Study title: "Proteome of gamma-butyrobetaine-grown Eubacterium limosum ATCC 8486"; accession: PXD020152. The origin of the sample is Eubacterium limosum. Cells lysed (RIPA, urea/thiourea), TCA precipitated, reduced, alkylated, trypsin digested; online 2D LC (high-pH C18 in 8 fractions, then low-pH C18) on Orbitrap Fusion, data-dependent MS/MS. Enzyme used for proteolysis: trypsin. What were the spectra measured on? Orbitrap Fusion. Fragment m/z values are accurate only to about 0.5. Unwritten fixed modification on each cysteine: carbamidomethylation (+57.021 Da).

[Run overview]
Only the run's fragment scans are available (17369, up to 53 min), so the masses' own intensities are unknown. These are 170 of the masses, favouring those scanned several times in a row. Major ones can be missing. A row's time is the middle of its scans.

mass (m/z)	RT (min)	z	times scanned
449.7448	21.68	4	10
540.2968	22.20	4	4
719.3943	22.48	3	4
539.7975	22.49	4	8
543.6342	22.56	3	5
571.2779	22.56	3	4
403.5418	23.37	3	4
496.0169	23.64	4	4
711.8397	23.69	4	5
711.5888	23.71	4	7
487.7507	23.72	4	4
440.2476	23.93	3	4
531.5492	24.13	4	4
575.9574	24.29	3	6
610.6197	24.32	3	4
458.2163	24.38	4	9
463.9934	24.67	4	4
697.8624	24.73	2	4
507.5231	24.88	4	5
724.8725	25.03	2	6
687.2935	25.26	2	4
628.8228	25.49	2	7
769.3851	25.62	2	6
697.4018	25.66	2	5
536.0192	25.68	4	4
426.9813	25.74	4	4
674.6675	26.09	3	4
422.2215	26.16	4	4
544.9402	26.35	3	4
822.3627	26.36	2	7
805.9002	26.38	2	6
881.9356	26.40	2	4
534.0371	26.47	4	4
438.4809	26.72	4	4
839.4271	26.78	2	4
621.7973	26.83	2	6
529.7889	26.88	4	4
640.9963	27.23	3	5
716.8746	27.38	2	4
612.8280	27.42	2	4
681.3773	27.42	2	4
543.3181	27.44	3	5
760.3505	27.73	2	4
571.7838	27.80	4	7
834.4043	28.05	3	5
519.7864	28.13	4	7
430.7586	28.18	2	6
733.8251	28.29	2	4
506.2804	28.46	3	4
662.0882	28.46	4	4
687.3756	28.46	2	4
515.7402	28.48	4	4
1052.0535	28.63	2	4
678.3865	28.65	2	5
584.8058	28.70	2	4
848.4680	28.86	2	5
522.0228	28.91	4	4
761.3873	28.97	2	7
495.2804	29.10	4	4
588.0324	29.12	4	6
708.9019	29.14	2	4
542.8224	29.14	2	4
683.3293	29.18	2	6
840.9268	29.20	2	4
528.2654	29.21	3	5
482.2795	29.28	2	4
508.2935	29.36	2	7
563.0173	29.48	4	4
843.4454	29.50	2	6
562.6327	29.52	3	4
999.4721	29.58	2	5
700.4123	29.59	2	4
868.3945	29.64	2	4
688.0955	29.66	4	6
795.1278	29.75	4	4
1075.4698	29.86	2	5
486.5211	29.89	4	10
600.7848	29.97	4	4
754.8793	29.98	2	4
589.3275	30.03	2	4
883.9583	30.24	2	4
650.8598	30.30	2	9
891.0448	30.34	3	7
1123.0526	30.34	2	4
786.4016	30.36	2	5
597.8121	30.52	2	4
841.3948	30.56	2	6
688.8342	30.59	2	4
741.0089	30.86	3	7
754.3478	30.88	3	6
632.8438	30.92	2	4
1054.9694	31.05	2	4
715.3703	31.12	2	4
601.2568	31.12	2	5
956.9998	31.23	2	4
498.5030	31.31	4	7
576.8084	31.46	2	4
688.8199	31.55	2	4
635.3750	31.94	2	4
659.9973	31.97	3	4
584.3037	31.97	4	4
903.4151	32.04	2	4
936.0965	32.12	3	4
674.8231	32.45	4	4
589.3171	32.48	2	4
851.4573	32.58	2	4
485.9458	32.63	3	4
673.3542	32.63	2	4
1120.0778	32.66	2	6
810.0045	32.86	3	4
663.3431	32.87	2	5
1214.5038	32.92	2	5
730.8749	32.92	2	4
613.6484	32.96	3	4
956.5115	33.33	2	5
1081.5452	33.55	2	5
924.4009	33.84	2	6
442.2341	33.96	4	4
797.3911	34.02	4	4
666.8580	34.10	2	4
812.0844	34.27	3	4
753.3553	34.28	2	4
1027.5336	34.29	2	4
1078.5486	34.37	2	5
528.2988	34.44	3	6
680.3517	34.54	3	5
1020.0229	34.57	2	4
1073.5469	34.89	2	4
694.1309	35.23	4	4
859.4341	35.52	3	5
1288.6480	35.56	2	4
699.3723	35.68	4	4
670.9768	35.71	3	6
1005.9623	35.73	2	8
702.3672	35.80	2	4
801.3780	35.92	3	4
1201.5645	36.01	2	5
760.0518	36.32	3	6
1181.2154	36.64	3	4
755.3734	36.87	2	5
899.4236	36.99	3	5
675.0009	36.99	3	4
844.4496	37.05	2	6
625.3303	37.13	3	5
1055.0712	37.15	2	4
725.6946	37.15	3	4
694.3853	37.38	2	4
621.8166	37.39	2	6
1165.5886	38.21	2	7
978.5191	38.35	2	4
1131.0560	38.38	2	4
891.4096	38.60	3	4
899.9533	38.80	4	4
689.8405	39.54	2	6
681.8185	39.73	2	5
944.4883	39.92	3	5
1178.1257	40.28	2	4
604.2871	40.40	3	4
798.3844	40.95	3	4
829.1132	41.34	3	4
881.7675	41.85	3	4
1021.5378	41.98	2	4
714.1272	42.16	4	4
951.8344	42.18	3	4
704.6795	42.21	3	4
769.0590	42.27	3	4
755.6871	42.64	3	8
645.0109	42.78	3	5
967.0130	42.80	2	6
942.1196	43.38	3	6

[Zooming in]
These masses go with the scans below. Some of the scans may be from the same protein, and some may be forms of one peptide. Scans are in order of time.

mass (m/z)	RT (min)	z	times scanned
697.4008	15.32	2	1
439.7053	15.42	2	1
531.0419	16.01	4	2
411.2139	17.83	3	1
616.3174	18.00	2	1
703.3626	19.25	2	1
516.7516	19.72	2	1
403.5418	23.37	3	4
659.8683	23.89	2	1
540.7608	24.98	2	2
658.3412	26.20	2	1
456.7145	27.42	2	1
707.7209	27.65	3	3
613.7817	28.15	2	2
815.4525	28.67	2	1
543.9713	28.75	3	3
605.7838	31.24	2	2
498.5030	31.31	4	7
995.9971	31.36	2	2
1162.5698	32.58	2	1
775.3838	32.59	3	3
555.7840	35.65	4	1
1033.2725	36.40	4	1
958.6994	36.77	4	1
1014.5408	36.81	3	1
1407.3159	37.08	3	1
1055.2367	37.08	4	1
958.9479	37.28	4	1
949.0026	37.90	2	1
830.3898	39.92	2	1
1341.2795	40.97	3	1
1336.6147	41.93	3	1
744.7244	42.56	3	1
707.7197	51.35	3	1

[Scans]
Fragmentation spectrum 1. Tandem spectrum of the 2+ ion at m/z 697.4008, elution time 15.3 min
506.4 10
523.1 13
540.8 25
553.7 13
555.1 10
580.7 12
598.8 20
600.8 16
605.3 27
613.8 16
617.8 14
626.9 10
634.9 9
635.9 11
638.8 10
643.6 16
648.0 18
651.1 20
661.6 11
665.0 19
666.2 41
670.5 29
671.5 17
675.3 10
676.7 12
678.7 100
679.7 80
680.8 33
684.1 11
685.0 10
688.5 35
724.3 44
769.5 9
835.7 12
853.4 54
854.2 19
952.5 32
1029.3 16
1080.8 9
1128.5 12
Candidate: VVDKVEVTIYTK (prob. 99%)
Annotated peaks: y7 = 853.4 | y6 = 724.3 | prec-H2O++ = 688.5 | y8 = 952.5 | y9++ = 540.8 | y7 iso1 = 854.2 | y11++ = 648.0 | b10-H2O = 1128.5 | b7 = 769.5

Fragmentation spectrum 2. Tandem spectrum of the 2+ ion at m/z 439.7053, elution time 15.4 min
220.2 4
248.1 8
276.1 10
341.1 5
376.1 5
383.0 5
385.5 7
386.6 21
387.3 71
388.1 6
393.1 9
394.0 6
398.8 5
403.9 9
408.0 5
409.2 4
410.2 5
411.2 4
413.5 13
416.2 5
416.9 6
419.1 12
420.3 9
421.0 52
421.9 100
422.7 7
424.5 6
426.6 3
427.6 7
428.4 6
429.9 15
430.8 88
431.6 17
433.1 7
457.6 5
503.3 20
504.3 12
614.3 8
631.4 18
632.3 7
Candidate: CSQGAVEK (prob. 99%)
Annotated peaks: prec-H2O++ = 430.8 | y5 = 503.3 | y6 = 631.4 | y2 = 276.1 | y6-NH3 = 614.3 | b2 = 248.1 | b4 = 433.1 | y6 iso1 = 632.3 | b4-NH3 = 416.2 | b3 = 376.1

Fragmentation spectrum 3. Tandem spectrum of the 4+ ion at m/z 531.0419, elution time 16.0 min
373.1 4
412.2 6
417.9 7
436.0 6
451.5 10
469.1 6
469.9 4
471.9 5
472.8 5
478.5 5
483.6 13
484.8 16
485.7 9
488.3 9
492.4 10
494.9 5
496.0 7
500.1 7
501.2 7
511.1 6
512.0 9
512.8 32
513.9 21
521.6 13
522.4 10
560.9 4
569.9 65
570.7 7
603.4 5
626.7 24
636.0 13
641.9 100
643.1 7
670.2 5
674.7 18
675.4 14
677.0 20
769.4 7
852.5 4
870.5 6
Candidate: VVDKVEVTIYTKEEDVVR (prob. 99%)
Annotated peaks: y16+++ = 641.9 | y9++ = 569.9 | y10++ = 626.7 | y11++ = 677.0 | y17+++ = 674.7 | y12+++ = 484.8 | b9++ = 492.4 | y4 = 488.3 | b7 = 769.4 | b8 = 870.5 | y3 = 373.1 | b8-H2O = 852.5

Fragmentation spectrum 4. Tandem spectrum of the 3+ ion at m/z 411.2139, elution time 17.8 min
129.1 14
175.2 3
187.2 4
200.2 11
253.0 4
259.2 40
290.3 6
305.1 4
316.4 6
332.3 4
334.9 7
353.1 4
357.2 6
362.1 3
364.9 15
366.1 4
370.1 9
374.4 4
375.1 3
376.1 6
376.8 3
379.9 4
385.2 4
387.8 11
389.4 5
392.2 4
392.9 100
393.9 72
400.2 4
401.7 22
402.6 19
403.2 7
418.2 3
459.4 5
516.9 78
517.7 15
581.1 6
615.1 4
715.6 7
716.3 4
Candidate: AKDVADDVKDR (prob. 99%)
Annotated peaks: y9++ = 516.9 | y4++ = 259.2 | y10+++ = 387.8 | b2 = 200.2 | b7 = 715.6 | y2 = 290.3 | y10++ = 581.1 | y8++ = 459.4 | y6++ = 374.4 | y3 = 418.2 | y1 = 175.2

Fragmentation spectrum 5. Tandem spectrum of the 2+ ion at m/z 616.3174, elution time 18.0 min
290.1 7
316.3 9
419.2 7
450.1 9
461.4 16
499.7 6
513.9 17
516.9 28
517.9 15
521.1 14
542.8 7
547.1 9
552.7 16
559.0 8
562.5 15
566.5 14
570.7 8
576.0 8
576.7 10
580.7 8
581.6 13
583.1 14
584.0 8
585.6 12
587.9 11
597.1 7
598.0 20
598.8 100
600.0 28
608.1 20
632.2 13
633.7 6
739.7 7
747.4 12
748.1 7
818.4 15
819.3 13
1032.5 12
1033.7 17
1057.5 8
Candidate: AKDVADDVKDR (prob. 99%)
Annotated peaks: prec-NH3++ = 608.1 | y7 = 818.4 | b6-NH3 = 583.1 | y5 = 632.2 | y9 = 1032.5 | y6 = 747.4 | y10++ = 580.7 | b10 = 1057.5 | y2 = 290.1

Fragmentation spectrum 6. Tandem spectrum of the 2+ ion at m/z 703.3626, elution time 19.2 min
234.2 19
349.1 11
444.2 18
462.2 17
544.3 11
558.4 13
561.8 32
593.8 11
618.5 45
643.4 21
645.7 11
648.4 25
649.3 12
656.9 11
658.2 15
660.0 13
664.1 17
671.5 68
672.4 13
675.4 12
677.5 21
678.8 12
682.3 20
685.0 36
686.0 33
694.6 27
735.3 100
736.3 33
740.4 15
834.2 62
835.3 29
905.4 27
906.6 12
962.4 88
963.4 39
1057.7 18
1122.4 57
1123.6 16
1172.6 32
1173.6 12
Candidate: LGLCGAVSWLDSK (prob. 99%)
Annotated peaks: y6 = 735.3 | y9 = 962.4 | b7 = 671.5 | y7 = 834.2 | y10 = 1122.4 | y11++ = 618.5 | y9 iso1 = 963.4 | y6 iso1 = 736.3 | b11 = 1172.6 | y10++ = 561.8 | y7 iso1 = 835.3 | y8 = 905.4 | prec-H2O++ = 694.6 | y5 = 648.4 | a7 = 643.4 | y2 = 234.2 | b4 = 444.2 | b10 = 1057.7 | y4 = 462.2 | y10 iso1 = 1123.6 | b8-H2O = 740.4 | b7 iso1 = 672.4 | y5 iso1 = 649.3 | b11 iso1 = 1173.6 | y3 = 349.1

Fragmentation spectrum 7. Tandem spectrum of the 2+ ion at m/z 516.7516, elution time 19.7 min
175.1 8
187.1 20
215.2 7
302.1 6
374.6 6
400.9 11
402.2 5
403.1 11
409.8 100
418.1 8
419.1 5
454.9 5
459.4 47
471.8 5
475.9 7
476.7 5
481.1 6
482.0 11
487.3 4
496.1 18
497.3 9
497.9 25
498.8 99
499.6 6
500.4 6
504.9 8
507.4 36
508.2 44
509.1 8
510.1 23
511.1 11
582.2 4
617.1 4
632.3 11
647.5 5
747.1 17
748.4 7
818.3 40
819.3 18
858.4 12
Compared with scan 4, this peptide measures about 199.13 Da lighter. Recurring here: that scan's y1, y3 and y8++.
Candidate: DVADDVKDR (prob. 99%)
Annotated peaks: y7++ = 409.8 | y8++ = 459.4 | y7 = 818.3 | prec-H2O++ = 507.4 | a2 = 187.1 | y7 iso1 = 819.3 | y6 = 747.1 | b8 = 858.4 | y5 = 632.3 | y1 = 175.1 | y3 = 418.1 | b2 = 215.2 | y4-NH3 = 500.4

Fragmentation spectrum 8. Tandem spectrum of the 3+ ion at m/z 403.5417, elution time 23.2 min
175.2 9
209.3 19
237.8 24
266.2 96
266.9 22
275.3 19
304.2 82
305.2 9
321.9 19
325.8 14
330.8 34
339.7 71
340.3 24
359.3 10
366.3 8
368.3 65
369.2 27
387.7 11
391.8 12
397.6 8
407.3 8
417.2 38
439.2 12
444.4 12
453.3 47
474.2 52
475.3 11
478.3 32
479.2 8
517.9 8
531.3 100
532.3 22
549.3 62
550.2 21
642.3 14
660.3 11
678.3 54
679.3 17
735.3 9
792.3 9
Candidate: KFMAAEGGIER (prob. 99%)
Annotated peaks: y5 = 531.3 | y5++ = 266.2 | y2 = 304.2 | b6++ = 339.7 | b7++ = 368.3 | b5 = 549.3 | b6 = 678.3 | y4 = 474.2 | b9++ = 453.3 | y3 = 417.2 | y6++ = 330.8 | b4 = 478.3 | y4++ = 237.8 | y5 iso1 = 532.3 | b5 iso1 = 550.2 | b5++ = 275.3 | y3++ = 209.3 | y6-H2O++ = 321.9 | b6 iso1 = 679.3 | y6-H2O = 642.3 | b9-H2O++ = 444.4 | b8-H2O++ = 387.7 | y4 iso1 = 475.3 | y6 = 660.3 | b7-H2O++ = 359.3 | b8 = 792.3 | b7 = 735.3 | y1 = 175.2 | b3 = 407.3 | prec-H2O+++ = 397.6 | b10++ = 517.9 | b4 iso1 = 479.2 | y7++ = 366.3

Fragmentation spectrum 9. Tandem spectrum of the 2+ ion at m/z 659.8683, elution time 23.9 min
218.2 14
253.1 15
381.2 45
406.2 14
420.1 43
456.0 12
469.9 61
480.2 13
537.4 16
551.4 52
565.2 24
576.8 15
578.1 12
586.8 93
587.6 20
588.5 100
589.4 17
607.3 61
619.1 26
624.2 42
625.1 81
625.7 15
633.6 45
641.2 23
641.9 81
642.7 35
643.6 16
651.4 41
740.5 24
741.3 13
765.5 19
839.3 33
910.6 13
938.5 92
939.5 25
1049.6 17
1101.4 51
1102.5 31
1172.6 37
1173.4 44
Candidate: LRHFGEVVYAK (prob. 99%)
Annotated peaks: b10++ = 586.8 | b8 = 938.5 | b8++ = 469.9 | b9++ = 551.4 | b9 = 1101.4 | y3 = 381.2 | b7++ = 420.1 | b10 = 1172.6 | b7 = 839.3 | b9 iso1 = 1102.5 | b8 iso1 = 939.5 | y7 = 765.5 | y9 = 1049.6 | b4-NH3 = 537.4 | b2-NH3 = 253.1 | y2 = 218.2 | y4 = 480.2

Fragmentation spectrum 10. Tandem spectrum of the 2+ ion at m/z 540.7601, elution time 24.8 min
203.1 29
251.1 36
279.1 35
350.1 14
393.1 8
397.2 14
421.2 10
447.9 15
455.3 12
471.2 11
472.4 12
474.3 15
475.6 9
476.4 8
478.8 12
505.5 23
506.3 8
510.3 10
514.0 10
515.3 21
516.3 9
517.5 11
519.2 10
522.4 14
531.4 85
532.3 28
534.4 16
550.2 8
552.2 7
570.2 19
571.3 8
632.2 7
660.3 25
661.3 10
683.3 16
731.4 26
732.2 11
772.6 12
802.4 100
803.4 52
Against scan 8, the neutral mass is about 128.10 Da lighter. Shared peaks include scan 8's y4, y5 and y6. Moved by the same mass: scan 8's b3 to 279.1 (b2 here), b4 to 350.1 (b3 here), b5 to 421.2 (b4 here), b6 to 550.2 (b5 here).
Candidate: FMAAEGGIER (prob. 99%)
Annotated peaks: y8 = 802.4 | y5 = 531.4 | y8 iso1 = 803.4 | a2 = 251.1 | b2 = 279.1 | y5 iso1 = 532.3 | y7 = 731.4 | y6 = 660.3 | y4 = 474.3 | b3 = 350.1 | y7 iso1 = 732.2 | y6 iso1 = 661.3 | b4 = 421.2 | b5 = 550.2

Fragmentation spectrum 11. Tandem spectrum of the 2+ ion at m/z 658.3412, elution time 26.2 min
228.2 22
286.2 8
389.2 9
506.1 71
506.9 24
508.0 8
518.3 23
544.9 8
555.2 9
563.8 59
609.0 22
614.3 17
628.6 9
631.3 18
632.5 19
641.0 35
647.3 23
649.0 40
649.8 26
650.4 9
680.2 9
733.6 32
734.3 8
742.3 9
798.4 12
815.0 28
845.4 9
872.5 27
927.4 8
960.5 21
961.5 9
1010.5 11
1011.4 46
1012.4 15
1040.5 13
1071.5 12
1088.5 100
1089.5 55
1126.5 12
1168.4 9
Candidate: VQQDDVIEIEK (prob. 99%)
Annotated peaks: y9 = 1088.5 | y9 iso1 = 1089.5 | prec-H2O++ = 649.0 | y4 = 518.3 | y10++ = 609.0 | b2 = 228.2 | y8 = 960.5 | y5 = 631.3 | y5-NH3 = 614.3 | b9 = 1040.5 | y9-NH3 = 1071.5 | b7 = 798.4 | y8 iso1 = 961.5 | y3 = 389.2 | y7 = 845.4 | b8 = 927.4 | y9++ = 544.9

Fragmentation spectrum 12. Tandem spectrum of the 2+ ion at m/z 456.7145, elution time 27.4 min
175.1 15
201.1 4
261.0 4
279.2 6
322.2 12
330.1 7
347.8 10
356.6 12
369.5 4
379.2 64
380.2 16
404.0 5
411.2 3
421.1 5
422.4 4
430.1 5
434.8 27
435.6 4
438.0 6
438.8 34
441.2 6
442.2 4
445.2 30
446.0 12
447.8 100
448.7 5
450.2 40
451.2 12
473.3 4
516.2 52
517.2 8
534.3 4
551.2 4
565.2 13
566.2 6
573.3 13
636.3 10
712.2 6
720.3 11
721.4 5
Candidate: EAFDAGFR (prob. 99%)
Annotated peaks: prec-H2O++ = 447.8 | y3 = 379.2 | b5-H2O = 516.2 | y4 = 450.2 | b4-H2O = 445.2 | y3 iso1 = 380.2 | y1 = 175.1 | y5 = 565.2 | y2 = 322.2 | y6++ = 356.6 | b4-H2O iso1 = 446.0 | y4 iso1 = 451.2 | b7-H2O = 720.3 | y6-H2O++ = 347.8 | b5-H2O iso1 = 517.2 | b3-H2O = 330.1 | y5 iso1 = 566.2 | y6 = 712.2 | b7-H2O iso1 = 721.4 | b5 = 534.3 | b2 = 201.1

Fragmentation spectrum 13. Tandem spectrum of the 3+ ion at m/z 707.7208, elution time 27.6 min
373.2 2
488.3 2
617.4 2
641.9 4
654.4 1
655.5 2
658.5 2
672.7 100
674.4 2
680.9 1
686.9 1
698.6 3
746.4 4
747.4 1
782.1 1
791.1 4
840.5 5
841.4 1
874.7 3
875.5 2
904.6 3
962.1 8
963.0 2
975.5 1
Candidate: VVDKVEVTIYTKEEDVVR (prob. 99%)
Annotated peaks: y16++ = 962.1 | y14++ = 840.5 | y16+++ = 641.9 | y13++ = 791.1 | y6 = 746.4 | y15++ = 904.6 | y6 iso1 = 747.4

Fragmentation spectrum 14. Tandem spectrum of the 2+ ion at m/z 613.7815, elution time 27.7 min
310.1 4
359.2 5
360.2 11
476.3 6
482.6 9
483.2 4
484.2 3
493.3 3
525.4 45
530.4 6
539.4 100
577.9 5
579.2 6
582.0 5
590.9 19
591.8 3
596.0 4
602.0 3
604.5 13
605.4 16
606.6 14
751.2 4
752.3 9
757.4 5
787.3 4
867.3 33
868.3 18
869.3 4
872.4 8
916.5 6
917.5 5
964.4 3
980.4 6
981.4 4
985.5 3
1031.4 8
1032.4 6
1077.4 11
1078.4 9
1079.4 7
Candidate: GHPALEM(ox)DPIM (prob. 99%)
Annotated peaks: b10++ = 539.4 | b8 = 867.3 | b8 iso1 = 868.3 | prec-H2O++ = 604.5 | y3 = 360.2 | b10 = 1077.4 | b7 = 752.3 | b9++ = 482.6 | b10 iso1 = 1078.4 | b5 = 476.3 | y6 = 751.2 | b9 = 964.4

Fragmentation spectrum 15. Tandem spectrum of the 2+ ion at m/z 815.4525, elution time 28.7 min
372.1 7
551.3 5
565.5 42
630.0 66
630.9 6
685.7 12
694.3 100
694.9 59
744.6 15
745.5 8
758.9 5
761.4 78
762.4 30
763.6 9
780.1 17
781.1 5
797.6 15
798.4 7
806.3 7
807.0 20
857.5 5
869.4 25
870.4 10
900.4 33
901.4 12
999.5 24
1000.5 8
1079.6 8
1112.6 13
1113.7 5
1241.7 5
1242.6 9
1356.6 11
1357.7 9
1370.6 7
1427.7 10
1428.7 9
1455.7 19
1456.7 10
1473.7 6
Candidate: LEEELVRPIYNVR (prob. 99%)
Annotated peaks: y11++ = 694.3 | y6 = 761.4 | y10++ = 630.0 | y9++ = 565.5 | y7-NH3 = 900.4 | y6 iso1 = 762.4 | b7 = 869.4 | y8-NH3 = 999.5 | b12 = 1455.7 | y9-NH3 = 1112.6 | y7-NH3 iso1 = 901.4 | b11 = 1356.6 | b12 iso1 = 1456.7 | b7 iso1 = 870.4 | b10 = 1242.6 | b11 iso1 = 1357.7 | y8-NH3 iso1 = 1000.5 | b9 = 1079.6 | prec-H2O++ = 806.3 | b3 = 372.1 | y11-NH3 = 1370.6 | y9-NH3 iso1 = 1113.7 | y12++ = 758.9 | y4 = 551.3 | y10-NH3 = 1241.7

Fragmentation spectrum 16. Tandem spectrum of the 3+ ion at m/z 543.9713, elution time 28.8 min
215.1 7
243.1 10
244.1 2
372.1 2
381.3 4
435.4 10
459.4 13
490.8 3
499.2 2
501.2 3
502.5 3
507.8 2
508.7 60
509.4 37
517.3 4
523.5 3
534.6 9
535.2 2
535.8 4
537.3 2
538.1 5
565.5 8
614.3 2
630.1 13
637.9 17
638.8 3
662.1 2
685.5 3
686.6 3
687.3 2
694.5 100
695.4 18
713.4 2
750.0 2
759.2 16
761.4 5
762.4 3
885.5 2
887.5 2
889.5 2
The same neutral mass as scan 15, at another charge and at about the same time. Recurring here: that scan's b3, y6, y9++, y10++, y11++ and y12++.
Candidate: LEEELVRPIYNVR (prob. 99%)
Annotated peaks: y11++ = 694.5 | y8++ = 508.7 | y12++ = 759.2 | y10++ = 630.1 | y7++ = 459.4 | b7++ = 435.4 | b2 = 243.1 | y9++ = 565.5 | a2 = 215.1 | prec-H2O+++ = 538.1 | y6 = 761.4 | y6++ = 381.3 | y6 iso1 = 762.4 | b4 = 501.2 | b5 = 614.3 | b3 = 372.1 | b6 = 713.4

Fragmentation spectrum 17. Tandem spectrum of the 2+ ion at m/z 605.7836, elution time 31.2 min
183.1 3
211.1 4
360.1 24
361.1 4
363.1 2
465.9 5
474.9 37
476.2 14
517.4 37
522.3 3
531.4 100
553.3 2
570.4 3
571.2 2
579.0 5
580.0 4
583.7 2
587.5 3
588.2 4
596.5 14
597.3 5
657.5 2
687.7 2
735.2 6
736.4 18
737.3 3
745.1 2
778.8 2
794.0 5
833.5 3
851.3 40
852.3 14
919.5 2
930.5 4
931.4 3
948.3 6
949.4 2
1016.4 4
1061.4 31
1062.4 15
Compared with scan 14, the neutral mass is about 16.00 Da lighter. Recurring here: scan 14's y3. Moved by the same mass, divided by the ion's charge: scan 14's b7 to 736.4, b8 to 851.3, b9 to 948.3, b9++ to 474.9, b10 to 1061.4.
Candidate: GHPALEMDPIM (prob. 99%)
Annotated peaks: b10++ = 531.4 | b8 = 851.3 | b9++ = 474.9 | b10 = 1061.4 | y3 = 360.1 | b7 = 736.4 | b10 iso1 = 1062.4 | b8 iso1 = 852.3 | prec-H2O++ = 596.5 | y6 = 735.2 | b9 = 948.3 | y3 iso1 = 361.1 | b9-H2O = 930.5 | y5-H2O = 588.2 | y9 = 1016.4 | b7 iso1 = 737.3 | b9 iso1 = 949.4 | b4 = 363.1

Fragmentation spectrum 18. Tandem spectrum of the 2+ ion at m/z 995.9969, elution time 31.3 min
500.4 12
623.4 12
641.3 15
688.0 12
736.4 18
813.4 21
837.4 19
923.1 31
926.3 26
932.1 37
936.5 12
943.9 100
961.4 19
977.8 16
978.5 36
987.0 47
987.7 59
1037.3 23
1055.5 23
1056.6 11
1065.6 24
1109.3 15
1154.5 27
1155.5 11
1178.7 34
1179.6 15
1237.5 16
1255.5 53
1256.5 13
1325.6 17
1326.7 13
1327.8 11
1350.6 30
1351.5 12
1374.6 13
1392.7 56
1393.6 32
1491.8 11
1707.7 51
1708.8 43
Candidate: AWELVHTVELGDIEDHK (prob. 99%)
Annotated peaks: y12 = 1392.7 | y11 = 1255.5 | b15 = 1707.7 | prec-H2O++ = 987.0 | b15 iso1 = 1708.8 | b10 = 1178.7 | y12 iso1 = 1393.6 | b16++ = 923.1 | b12 = 1350.6 | y10 = 1154.5 | y8 = 926.3 | b9 = 1065.6 | y9 = 1055.5 | y7 = 813.4 | b7 = 837.4 | b6 = 736.4 | y11-H2O = 1237.5 | y5 = 641.3 | b10 iso1 = 1179.6 | y12-H2O = 1374.6 | y11 iso1 = 1256.5 | y5-H2O = 623.4 | b8 = 936.5 | y12-H2O++ = 688.0 | b12 iso1 = 1351.5 | b4 = 500.4 | y13 = 1491.8 | y9 iso1 = 1056.6 | y10 iso1 = 1155.5

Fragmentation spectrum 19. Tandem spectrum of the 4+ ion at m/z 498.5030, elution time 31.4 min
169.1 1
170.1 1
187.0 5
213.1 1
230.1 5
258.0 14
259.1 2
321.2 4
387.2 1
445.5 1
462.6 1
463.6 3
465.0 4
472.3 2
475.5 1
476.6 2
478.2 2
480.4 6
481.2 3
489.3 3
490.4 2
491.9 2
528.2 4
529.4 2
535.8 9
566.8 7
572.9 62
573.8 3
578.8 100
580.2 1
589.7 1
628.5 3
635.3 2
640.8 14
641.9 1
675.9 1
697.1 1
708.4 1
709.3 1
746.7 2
Candidate: AWELVHTVELGDIEDHK (prob. 99%)
Annotated peaks: y15+++ = 578.8 | y15-H2O+++ = 572.9 | y16+++ = 640.8 | b2 = 258.0 | y14+++ = 535.8 | a2 = 230.1 | y5++ = 321.2 | y12+++ = 465.0 | y11++ = 628.5 | y8++ = 463.6

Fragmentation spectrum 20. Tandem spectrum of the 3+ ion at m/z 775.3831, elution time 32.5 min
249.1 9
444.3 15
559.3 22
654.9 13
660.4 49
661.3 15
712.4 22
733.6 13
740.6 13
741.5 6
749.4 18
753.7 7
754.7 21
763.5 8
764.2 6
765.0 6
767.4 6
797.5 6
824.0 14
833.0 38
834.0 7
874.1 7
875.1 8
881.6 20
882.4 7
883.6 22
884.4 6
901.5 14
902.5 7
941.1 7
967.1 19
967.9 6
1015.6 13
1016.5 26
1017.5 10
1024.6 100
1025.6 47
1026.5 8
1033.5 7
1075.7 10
Candidate: YLDGNPHPEWVDGALTDAVVR (prob. 99%)
Annotated peaks: y19++ = 1024.6 | y6 = 660.4 | y15++ or b15++ = 833.0 | y10 = 1016.5 | b12++ = 712.4 | y5 = 559.3 | b16++ = 883.6 | y16++ = 881.6 | y18++ = 967.1 | y4 = 444.3 | y6 iso1 = 661.3 | y9 = 901.5 | b15-H2O++ or y15-H2O++ = 824.0 | y19-H2O++ = 1015.6 | b11++ = 654.9 | y10 iso1 = 1017.5 | b20++ = 1075.7 | a2 = 249.1 | b17++ = 941.1 | y9 iso1 = 902.5 | b14-H2O++ = 767.4 | b7 = 797.5

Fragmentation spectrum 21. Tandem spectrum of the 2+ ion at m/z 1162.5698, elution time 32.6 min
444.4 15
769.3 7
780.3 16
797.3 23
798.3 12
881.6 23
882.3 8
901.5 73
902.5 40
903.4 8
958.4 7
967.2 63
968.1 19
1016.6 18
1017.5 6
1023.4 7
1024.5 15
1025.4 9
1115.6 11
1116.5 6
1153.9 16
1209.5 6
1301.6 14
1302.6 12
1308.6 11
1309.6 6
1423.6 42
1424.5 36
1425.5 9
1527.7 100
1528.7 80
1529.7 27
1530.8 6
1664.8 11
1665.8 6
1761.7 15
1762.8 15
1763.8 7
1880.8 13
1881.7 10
Same neutral mass as scan 20, at another charge and at about the same time. Shared peaks include that scan's b7, y4, y9, y10, y16++, y18++ and y19++.
Candidate: YLDGNPHPEWVDGALTDAVVR (prob. 99%)
Annotated peaks: y14 = 1527.7 | y14 iso1 = 1528.7 | y9 = 901.5 | y18++ = 967.2 | b12 = 1423.6 | y9 iso1 = 902.5 | b12 iso1 = 1424.5 | y16++ = 881.6 | b7 = 797.3 | y10 = 1016.6 | b7-NH3 = 780.3 | y16 = 1761.7 | y19++ = 1024.5 | y16 iso1 = 1762.8 | y4 = 444.4 | y12 = 1301.6 | b17 = 1880.8 | b7 iso1 = 798.3 | y12 iso1 = 1302.6 | b11 = 1308.6 | y11 = 1115.6 | y15 or b15 = 1664.8 | b17 iso1 = 1881.7 | b9 = 1023.4 | a7 = 769.3 | b11 iso1 = 1309.6 | y11 iso1 = 1116.5 | y10 iso1 = 1017.5 | b10 = 1209.5

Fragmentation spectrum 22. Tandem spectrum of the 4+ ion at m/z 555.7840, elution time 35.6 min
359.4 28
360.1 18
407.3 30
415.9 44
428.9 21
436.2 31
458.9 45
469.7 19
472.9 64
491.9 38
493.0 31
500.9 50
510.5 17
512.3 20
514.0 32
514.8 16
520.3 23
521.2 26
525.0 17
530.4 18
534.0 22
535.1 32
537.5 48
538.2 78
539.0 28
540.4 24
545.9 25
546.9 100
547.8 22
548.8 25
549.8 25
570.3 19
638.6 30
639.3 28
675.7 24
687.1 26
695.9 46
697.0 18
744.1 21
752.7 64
Candidate: RLHYFLNYIEGSMHVGQR (prob. 99%)
Annotated peaks: b7++ = 472.9 | y13++ = 752.7 | y9++ = 500.9 | y12++ = 695.9 | b6++ = 415.9 | b3 = 407.3 | b5++ = 359.4 | b10++ = 675.7 | b4 = 570.3 | y3 = 360.1

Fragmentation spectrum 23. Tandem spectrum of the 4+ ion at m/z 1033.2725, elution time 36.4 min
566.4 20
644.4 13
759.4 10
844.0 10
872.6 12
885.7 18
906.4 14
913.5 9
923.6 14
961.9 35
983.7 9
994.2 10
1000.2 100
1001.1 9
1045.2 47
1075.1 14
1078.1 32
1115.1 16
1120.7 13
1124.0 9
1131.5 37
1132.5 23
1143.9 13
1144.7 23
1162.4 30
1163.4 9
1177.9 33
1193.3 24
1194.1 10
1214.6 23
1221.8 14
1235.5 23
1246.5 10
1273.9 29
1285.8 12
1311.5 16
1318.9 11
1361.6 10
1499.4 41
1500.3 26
Candidate: AWELVHTVELGDIEDHKITVVGPDIDDPQFDGVDVVR selected as M+2 (prob. 90%)
Annotated peaks: b27+++ = 1000.2 | b27++ = 1499.4 | y10 = 1131.5 | b26+++ = 961.9 | y20++ = 1078.1 | b31+++ = 1162.4 | b21++ = 1193.3 | b33+++ = 1214.6 | y10 iso1 = 1132.5 | b11 = 1235.5 | y10++ = 566.4 | b24+++ = 885.7 | b29+++ = 1075.1 | y8 = 906.4 | b22++ = 1221.8 | y6 = 644.4 | b20++ = 1143.9 | y16++ = 872.6 | b35+++ = 1285.8 | b24-H2O++ or b36+++ = 1318.9 | y11 = 1246.5 | y7 = 759.4 | y15++ = 844.0 | y12 = 1361.6 | b30+++ = 1124.0

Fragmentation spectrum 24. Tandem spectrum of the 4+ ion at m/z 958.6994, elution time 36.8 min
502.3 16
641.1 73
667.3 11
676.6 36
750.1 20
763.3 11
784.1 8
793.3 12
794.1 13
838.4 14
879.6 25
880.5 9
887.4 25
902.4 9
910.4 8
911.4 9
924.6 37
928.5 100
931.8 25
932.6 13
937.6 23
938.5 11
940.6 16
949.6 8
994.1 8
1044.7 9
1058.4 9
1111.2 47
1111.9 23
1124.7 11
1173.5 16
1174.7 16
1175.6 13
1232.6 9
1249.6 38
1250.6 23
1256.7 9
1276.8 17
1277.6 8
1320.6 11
Candidate: LNSLTDESVDVFYTCTLCQSFAPSHVCVVTPER (prob. 90%)
Annotated peaks: y16-H2O++ = 928.5 | y11++ = 641.1 | y12++ = 676.6 | y22+++ = 887.4 | y16++ = 937.6 | y13++ or y19+++ = 750.1 | b22++ = 1276.8 | b11 = 1173.5 | y4 = 502.3 | b12 = 1320.6 | y19++ = 1124.7 | y21++ = 1256.7 | y18++ = 1044.7 | y17++ = 994.1 | y20+++ = 784.1

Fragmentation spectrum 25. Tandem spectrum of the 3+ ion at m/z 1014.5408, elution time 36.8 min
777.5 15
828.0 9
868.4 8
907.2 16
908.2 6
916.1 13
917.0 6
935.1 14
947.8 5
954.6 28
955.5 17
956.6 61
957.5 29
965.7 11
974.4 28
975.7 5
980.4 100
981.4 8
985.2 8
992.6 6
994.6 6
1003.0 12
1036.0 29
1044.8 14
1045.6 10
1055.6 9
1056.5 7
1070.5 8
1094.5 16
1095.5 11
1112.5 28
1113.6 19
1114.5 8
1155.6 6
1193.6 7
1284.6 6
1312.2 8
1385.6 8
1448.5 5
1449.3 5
Candidate: DIAFDEVLAVNKDGELTVGTPVVENAVVK (prob. 90%)
Annotated peaks: b18-H2O++ = 956.6 | b9 = 974.4 | y9 = 954.6 | y11 = 1112.5 | y11 iso1 = 1113.6 | y9 iso1 = 955.5 | b17-H2O++ = 907.2 | y11-H2O = 1094.5 | b20++ = 1044.8 | b17++ = 916.1 | y11-H2O iso1 = 1095.5 | b18++ = 965.7 | y10 = 1055.6 | y21++ = 1070.5 | y12-H2O = 1193.6 | y10 iso1 = 1056.5 | b28++ = 1448.5

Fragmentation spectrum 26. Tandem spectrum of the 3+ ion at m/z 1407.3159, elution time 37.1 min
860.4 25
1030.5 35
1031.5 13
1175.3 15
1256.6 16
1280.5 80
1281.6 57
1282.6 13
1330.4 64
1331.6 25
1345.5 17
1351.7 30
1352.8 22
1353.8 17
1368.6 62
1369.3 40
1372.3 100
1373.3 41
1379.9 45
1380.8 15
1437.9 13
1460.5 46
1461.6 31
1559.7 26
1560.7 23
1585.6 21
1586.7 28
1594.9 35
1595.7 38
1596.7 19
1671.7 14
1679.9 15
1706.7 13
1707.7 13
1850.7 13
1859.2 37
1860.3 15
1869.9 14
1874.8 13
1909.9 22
Candidate: DDRLNSLTDESVDVFYTCTLCQSFAPSHVCVVTPER selected as M+2 (prob. 85%)
Annotated peaks: y11 = 1280.5 | y22++ = 1330.4 | y35+++ = 1368.6 | y11 iso1 = 1281.6 | b13 = 1460.5 | y23++ = 1379.9 | b32++ = 1859.2 | b9 = 1030.5 | y27++ = 1594.9 | b13 iso1 = 1461.6 | y12 = 1351.7 | b14 = 1559.7 | y7 = 860.4 | b14 iso1 = 1560.7 | y12 iso1 = 1352.8 | y14 = 1585.6 | b12 = 1345.5 | y21++ = 1256.6 | y20++ = 1175.3 | b29++ = 1679.9 | b16 = 1869.9 | b15 iso1 = 1707.7 | b9 iso1 = 1031.5 | b15 = 1706.7

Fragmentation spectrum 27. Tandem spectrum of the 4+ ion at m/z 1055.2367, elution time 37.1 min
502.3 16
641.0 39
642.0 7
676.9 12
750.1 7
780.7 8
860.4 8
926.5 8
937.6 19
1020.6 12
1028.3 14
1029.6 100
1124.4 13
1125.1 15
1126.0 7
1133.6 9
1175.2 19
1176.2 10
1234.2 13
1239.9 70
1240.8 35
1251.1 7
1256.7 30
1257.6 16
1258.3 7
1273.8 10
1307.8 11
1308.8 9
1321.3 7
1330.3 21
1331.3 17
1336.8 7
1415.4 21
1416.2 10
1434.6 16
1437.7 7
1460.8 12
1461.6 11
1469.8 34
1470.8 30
Compared with scan 24, the neutral mass is about 386.15 Da heavier. The peaks in common include scan 24's y4, y11++, y16++, y19++ and y21++. Moved by the same mass, divided by the ion's charge: scan 24's b22++ to 1469.8 (b25++ here).
Candidate: DDRLNSLTDESVDVFYTCTLCQSFAPSHVCVVTPER (prob. 90%)
Annotated peaks: b32+++ = 1239.9 | y11++ = 641.0 | b25++ = 1469.8 | y21++ = 1256.7 | y22++ or y34+++ = 1330.3 | y16++ = 937.6 | y20++ = 1175.2 | b24++ = 1434.6 | y4 = 502.3 | y19++ = 1124.4 | y26+++ = 1020.6 | b13 or b25-H2O++ = 1460.8 | y7 = 860.4 | b14++ = 780.7 | y22-H2O++ = 1321.3

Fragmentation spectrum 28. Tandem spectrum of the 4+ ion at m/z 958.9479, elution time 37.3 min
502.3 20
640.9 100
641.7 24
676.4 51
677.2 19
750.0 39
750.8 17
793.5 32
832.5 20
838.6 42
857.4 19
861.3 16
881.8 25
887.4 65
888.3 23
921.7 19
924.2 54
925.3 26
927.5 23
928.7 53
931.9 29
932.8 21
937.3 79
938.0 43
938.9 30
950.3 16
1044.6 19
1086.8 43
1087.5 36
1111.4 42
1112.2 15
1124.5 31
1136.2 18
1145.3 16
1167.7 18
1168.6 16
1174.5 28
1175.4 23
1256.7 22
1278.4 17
Candidate: LNSLTDESVDVFYTCTLCQSFAPSHVCVVTPER selected as M+1 (prob. 75%) or LN(deam)SLTDESVDVFYTCTLCQSFAPSHVCVVTPER (prob. 10%)
The extra dalton could be deamidation or an isotope peak.
Annotated peaks for the leading candidate: y11++ = 640.9 | y16++ = 937.3 | y22+++ = 887.4 | y12++ = 676.4 | y13++ or y19+++ = 750.0 | y21++ = 1256.7 | y4 = 502.3 | y15++ = 857.4 | y18++ = 1044.6 | b20++ = 1167.7

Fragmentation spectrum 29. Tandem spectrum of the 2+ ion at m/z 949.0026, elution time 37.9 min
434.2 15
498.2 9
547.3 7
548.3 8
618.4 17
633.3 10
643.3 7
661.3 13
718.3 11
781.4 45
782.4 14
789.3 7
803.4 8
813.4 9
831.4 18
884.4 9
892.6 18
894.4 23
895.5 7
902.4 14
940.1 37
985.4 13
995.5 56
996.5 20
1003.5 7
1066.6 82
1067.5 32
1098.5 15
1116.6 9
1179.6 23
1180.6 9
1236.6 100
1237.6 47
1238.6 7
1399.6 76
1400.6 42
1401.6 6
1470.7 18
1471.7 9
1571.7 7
Candidate: LPDTAYGLATIYAITGEK (prob. 99%)
Annotated peaks: y12 = 1236.6 | y10 = 1066.6 | y13 = 1399.6 | y9 = 995.5 | y12 iso1 = 1237.6 | y7 = 781.4 | y13 iso1 = 1400.6 | prec-H2O++ = 940.1 | y10 iso1 = 1067.5 | y8 = 894.4 | y11 = 1179.6 | y9 iso1 = 996.5 | y17++ = 892.6 | b8 = 831.4 | y14 = 1470.7 | y6 = 618.4 | y4 = 434.2 | b11-H2O = 1098.5 | y7 iso1 = 782.4 | b9 = 902.4 | b6 = 661.3 | b10-H2O = 985.4 | b7 = 718.3 | a6 = 633.3 | b11 = 1116.6 | y11 iso1 = 1180.6 | b5 = 498.2 | b8-H2O = 813.4 | b9-H2O = 884.4 | y14 iso1 = 1471.7 | a8 = 803.4 | y5 = 547.3 | b6-H2O = 643.3 | y15 = 1571.7 | y8 iso1 = 895.5 | b10 = 1003.5

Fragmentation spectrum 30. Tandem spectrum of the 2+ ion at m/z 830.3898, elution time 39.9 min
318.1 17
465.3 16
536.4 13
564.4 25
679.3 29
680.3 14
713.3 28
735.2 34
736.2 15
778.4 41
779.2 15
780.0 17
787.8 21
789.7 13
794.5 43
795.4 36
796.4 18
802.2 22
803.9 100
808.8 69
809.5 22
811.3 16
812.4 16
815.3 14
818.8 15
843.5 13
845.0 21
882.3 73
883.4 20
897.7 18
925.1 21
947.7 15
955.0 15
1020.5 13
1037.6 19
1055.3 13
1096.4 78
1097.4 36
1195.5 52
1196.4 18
Candidate: VFAFVN(deam)VFGDWDDK (prob. 99%)
Annotated peaks: y9 = 1096.4 | y7 = 882.3 | y10 = 1195.5 | b7 = 778.4 | y6 = 735.2 | b6 = 679.3 | b5 = 564.4 | y7 iso1 = 883.4 | y10 iso1 = 1196.4 | b3 = 318.1 | b4 = 465.3 | y6 iso1 = 736.2 | b7 iso1 = 779.2 | b6 iso1 = 680.3

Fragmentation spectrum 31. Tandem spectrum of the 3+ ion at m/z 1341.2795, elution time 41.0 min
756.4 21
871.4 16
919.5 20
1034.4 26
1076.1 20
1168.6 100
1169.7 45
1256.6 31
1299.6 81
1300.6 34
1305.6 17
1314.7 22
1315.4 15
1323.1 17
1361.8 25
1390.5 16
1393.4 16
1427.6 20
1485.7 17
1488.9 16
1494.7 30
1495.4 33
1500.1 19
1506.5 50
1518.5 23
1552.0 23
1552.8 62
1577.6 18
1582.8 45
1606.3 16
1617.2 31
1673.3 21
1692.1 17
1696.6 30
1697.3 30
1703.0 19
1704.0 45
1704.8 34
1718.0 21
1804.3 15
Candidate: VTLYSILEDPM(ox)TSCGCFECICGIMPEAN(deam)GVVIVNR (prob. 35%) or VTLYSILEDPMTSCGCFECICGIM(ox)PEAN(deam)GVVIVNR (prob. 20%)
These differ only in where the modification sits.
Annotated peaks for the leading candidate: y11 = 1168.6 | y12 = 1299.6 | y11 iso1 = 1169.7 | y12 iso1 = 1300.6 | y26++ = 1494.7 | b9 = 1034.4 | b23++ = 1361.8 | y27++ = 1552.0 | y29++ = 1673.3 | y7 = 756.4 | b8 = 919.5 | b24++ = 1427.6 | b22++ = 1305.6 | y26-H2O++ = 1485.7 | y8 = 871.4

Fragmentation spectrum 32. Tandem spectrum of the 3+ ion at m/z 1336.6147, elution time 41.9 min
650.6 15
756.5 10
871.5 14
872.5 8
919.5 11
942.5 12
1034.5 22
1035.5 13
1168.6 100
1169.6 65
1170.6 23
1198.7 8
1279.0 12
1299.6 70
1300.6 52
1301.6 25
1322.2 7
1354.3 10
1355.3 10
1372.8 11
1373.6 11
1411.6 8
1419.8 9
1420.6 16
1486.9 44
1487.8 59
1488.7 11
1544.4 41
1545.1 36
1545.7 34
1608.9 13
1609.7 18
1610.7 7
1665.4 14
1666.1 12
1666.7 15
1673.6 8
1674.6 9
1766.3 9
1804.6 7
Candidate: VTLYSILEDPMTSCGCFECICGIMPEAN(deam)GVVIVNR selected as M+2 (prob. 25%)
Annotated peaks: y11 = 1168.6 | y12 = 1299.6 | y11 iso1 = 1169.6 | y12 iso1 = 1300.6 | y26++ = 1486.9 | y27++ = 1544.4 | b9 = 1034.5 | y12++ = 650.6 | y8 = 871.5 | y29++ = 1665.4 | b9 iso1 = 1035.5 | y28++ = 1608.9 | y9 = 942.5 | y22++ = 1279.0 | y24++ = 1372.8 | b8 = 919.5 | y7 = 756.5 | b23++ = 1354.3 | b24++ = 1419.8 | y21++ = 1198.7 | y8 iso1 = 872.5 | y23++ = 1322.2 | b14 = 1610.7

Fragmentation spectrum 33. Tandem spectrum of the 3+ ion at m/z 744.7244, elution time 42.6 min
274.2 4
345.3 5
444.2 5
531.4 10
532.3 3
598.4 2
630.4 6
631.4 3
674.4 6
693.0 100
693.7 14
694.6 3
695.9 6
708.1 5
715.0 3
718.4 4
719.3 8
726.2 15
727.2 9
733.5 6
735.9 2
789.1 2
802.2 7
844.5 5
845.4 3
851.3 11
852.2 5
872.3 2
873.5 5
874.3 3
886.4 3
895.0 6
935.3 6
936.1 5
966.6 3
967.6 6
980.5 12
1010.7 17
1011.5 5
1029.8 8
Candidate: VIPCGYEIEDVIN(deam)VVSVAVR (prob. 85%)
Annotated peaks: y18++ = 1010.7 | b18++ = 980.5 | b15++ = 851.3 | y5 = 531.4 | y6 = 630.4 | b16++ = 895.0 | y3 = 345.3 | y4 = 444.2 | y8 = 844.5 | y2 = 274.2 | y6 iso1 = 631.4 | y8 iso1 = 845.4 | y5 iso1 = 532.3

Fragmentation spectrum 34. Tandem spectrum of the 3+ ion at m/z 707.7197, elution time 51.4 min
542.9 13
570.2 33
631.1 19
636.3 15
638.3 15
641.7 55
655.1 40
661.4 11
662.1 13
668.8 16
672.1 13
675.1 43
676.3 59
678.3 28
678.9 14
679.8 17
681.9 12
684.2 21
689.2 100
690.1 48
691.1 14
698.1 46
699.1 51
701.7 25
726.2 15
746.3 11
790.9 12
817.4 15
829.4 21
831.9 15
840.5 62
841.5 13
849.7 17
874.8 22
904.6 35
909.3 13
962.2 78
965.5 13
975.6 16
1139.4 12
Same neutral mass as scan 3, in a different charge state, but 35 min later. Shared peaks include that scan's y9++, y16+++ and y17+++.
Candidate: VVDKVEVTIYTKEEDVVR (prob. 99%)
Annotated peaks: y16++ = 962.2 | y14++ = 840.5 | y16+++ = 641.7 | y17+++ = 675.1 | y15++ = 904.6 | y9++ = 570.2 | y8 = 975.6 | b14++ = 817.4 | y13++ = 790.9 | y6 = 746.3

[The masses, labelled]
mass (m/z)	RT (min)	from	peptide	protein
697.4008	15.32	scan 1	VVDKVEVTIYTK	acsB
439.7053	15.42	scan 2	CSQGAVEK	acsB
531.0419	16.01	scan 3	VVDKVEVTIYTKEEDVVR	acsB
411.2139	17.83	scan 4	AKDVADDVKDR	CsbD family protein (A0AAC9QWM1)
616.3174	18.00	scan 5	AKDVADDVKDR	CsbD family protein (A0AAC9QWM1)
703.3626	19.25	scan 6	LGLCGAVSWLDSK	acsB
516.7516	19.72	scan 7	DVADDVKDR	CsbD family protein (A0AAC9QWM1)
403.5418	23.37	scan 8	KFMAAEGGIER	acsB
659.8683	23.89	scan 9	LRHFGEVVYAK	acsB
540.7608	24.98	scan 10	FMAAEGGIER	acsB
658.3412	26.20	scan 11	VQQDDVIEIEK	rplU
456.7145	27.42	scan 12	EAFDAGFR	acsB
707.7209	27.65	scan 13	VVDKVEVTIYTKEEDVVR	acsB
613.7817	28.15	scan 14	GHPALEM(ox)DPIM	acsB
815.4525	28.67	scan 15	LEEELVRPIYNVR	acsB
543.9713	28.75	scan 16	LEEELVRPIYNVR	acsB
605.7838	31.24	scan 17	GHPALEMDPIM	acsB
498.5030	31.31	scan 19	AWELVHTVELGDIEDHK	acsB
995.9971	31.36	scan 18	AWELVHTVELGDIEDHK	acsB
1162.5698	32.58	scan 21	YLDGNPHPEWVDGALTDAVVR	acsB
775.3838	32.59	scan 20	YLDGNPHPEWVDGALTDAVVR	acsB
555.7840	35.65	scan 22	RLHYFLNYIEGSMHVGQR	acsB
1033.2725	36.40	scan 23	AWELVHTVELGDIEDHKITVVGPDIDDPQFDGVDVVR selected as M+2	acsB
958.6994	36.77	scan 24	LNSLTDESVDVFYTCTLCQSFAPSHVCVVTPER	acsB
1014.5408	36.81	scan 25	DIAFDEVLAVNKDGELTVGTPVVENAVVK	rplU
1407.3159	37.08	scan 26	DDRLNSLTDESVDVFYTCTLCQSFAPSHVCVVTPER selected as M+2	acsB
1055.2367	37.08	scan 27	DDRLNSLTDESVDVFYTCTLCQSFAPSHVCVVTPER	acsB
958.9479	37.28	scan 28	LNSLTDESVDVFYTCTLCQSFAPSHVCVVTPER selected as M+1 (uncertain)	acsB
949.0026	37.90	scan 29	LPDTAYGLATIYAITGEK	acsB
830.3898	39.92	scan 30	VFAFVN(deam)VFGDWDDK	acsB
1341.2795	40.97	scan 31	VTLYSILEDPM(ox)TSCGCFECICGIMPEAN(deam)GVVIVNR (only a guess)	acsB, if the peptide is right
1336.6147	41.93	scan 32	VTLYSILEDPMTSCGCFECICGIMPEAN(deam)GVVIVNR selected as M+2 (only a guess)	acsB, if the peptide is right
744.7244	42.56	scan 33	VIPCGYEIEDVIN(deam)VVSVAVR	acsB
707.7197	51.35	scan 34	VVDKVEVTIYTKEEDVVR	acsB

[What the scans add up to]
- Scans 1, 2, 3, 6, 8, 9, 10, 12, 13, 14, 15, 16, 17, 18, 19, 20, 21, 22, 23, 24, 26, 27, 28, 29, 30, 33 and 34: 19 peptides of CO-methylating acetyl-CoA synthase (acsB, A0AAC9W319). These scans cover residues 42-59, 105-125, 189-208, 232-245, 330-366, 391-408, 418-436, 444-523, 560-567, 642-652 and 705-715 of its 715 residues. Scans 31 and 32 may belong here too.
- Scans 4, 5 and 7: 2 peptides of CsbD family protein (B2M23_17075, A0AAC9QWM1). These scans cover residues 52-62 of its 65 residues.
- Scans 11 and 25: 2 peptides of Large ribosomal subunit protein bL21 (rplU, A0AAC9QWN6). These scans cover residues 14-24 and 33-61 of its 104 residues.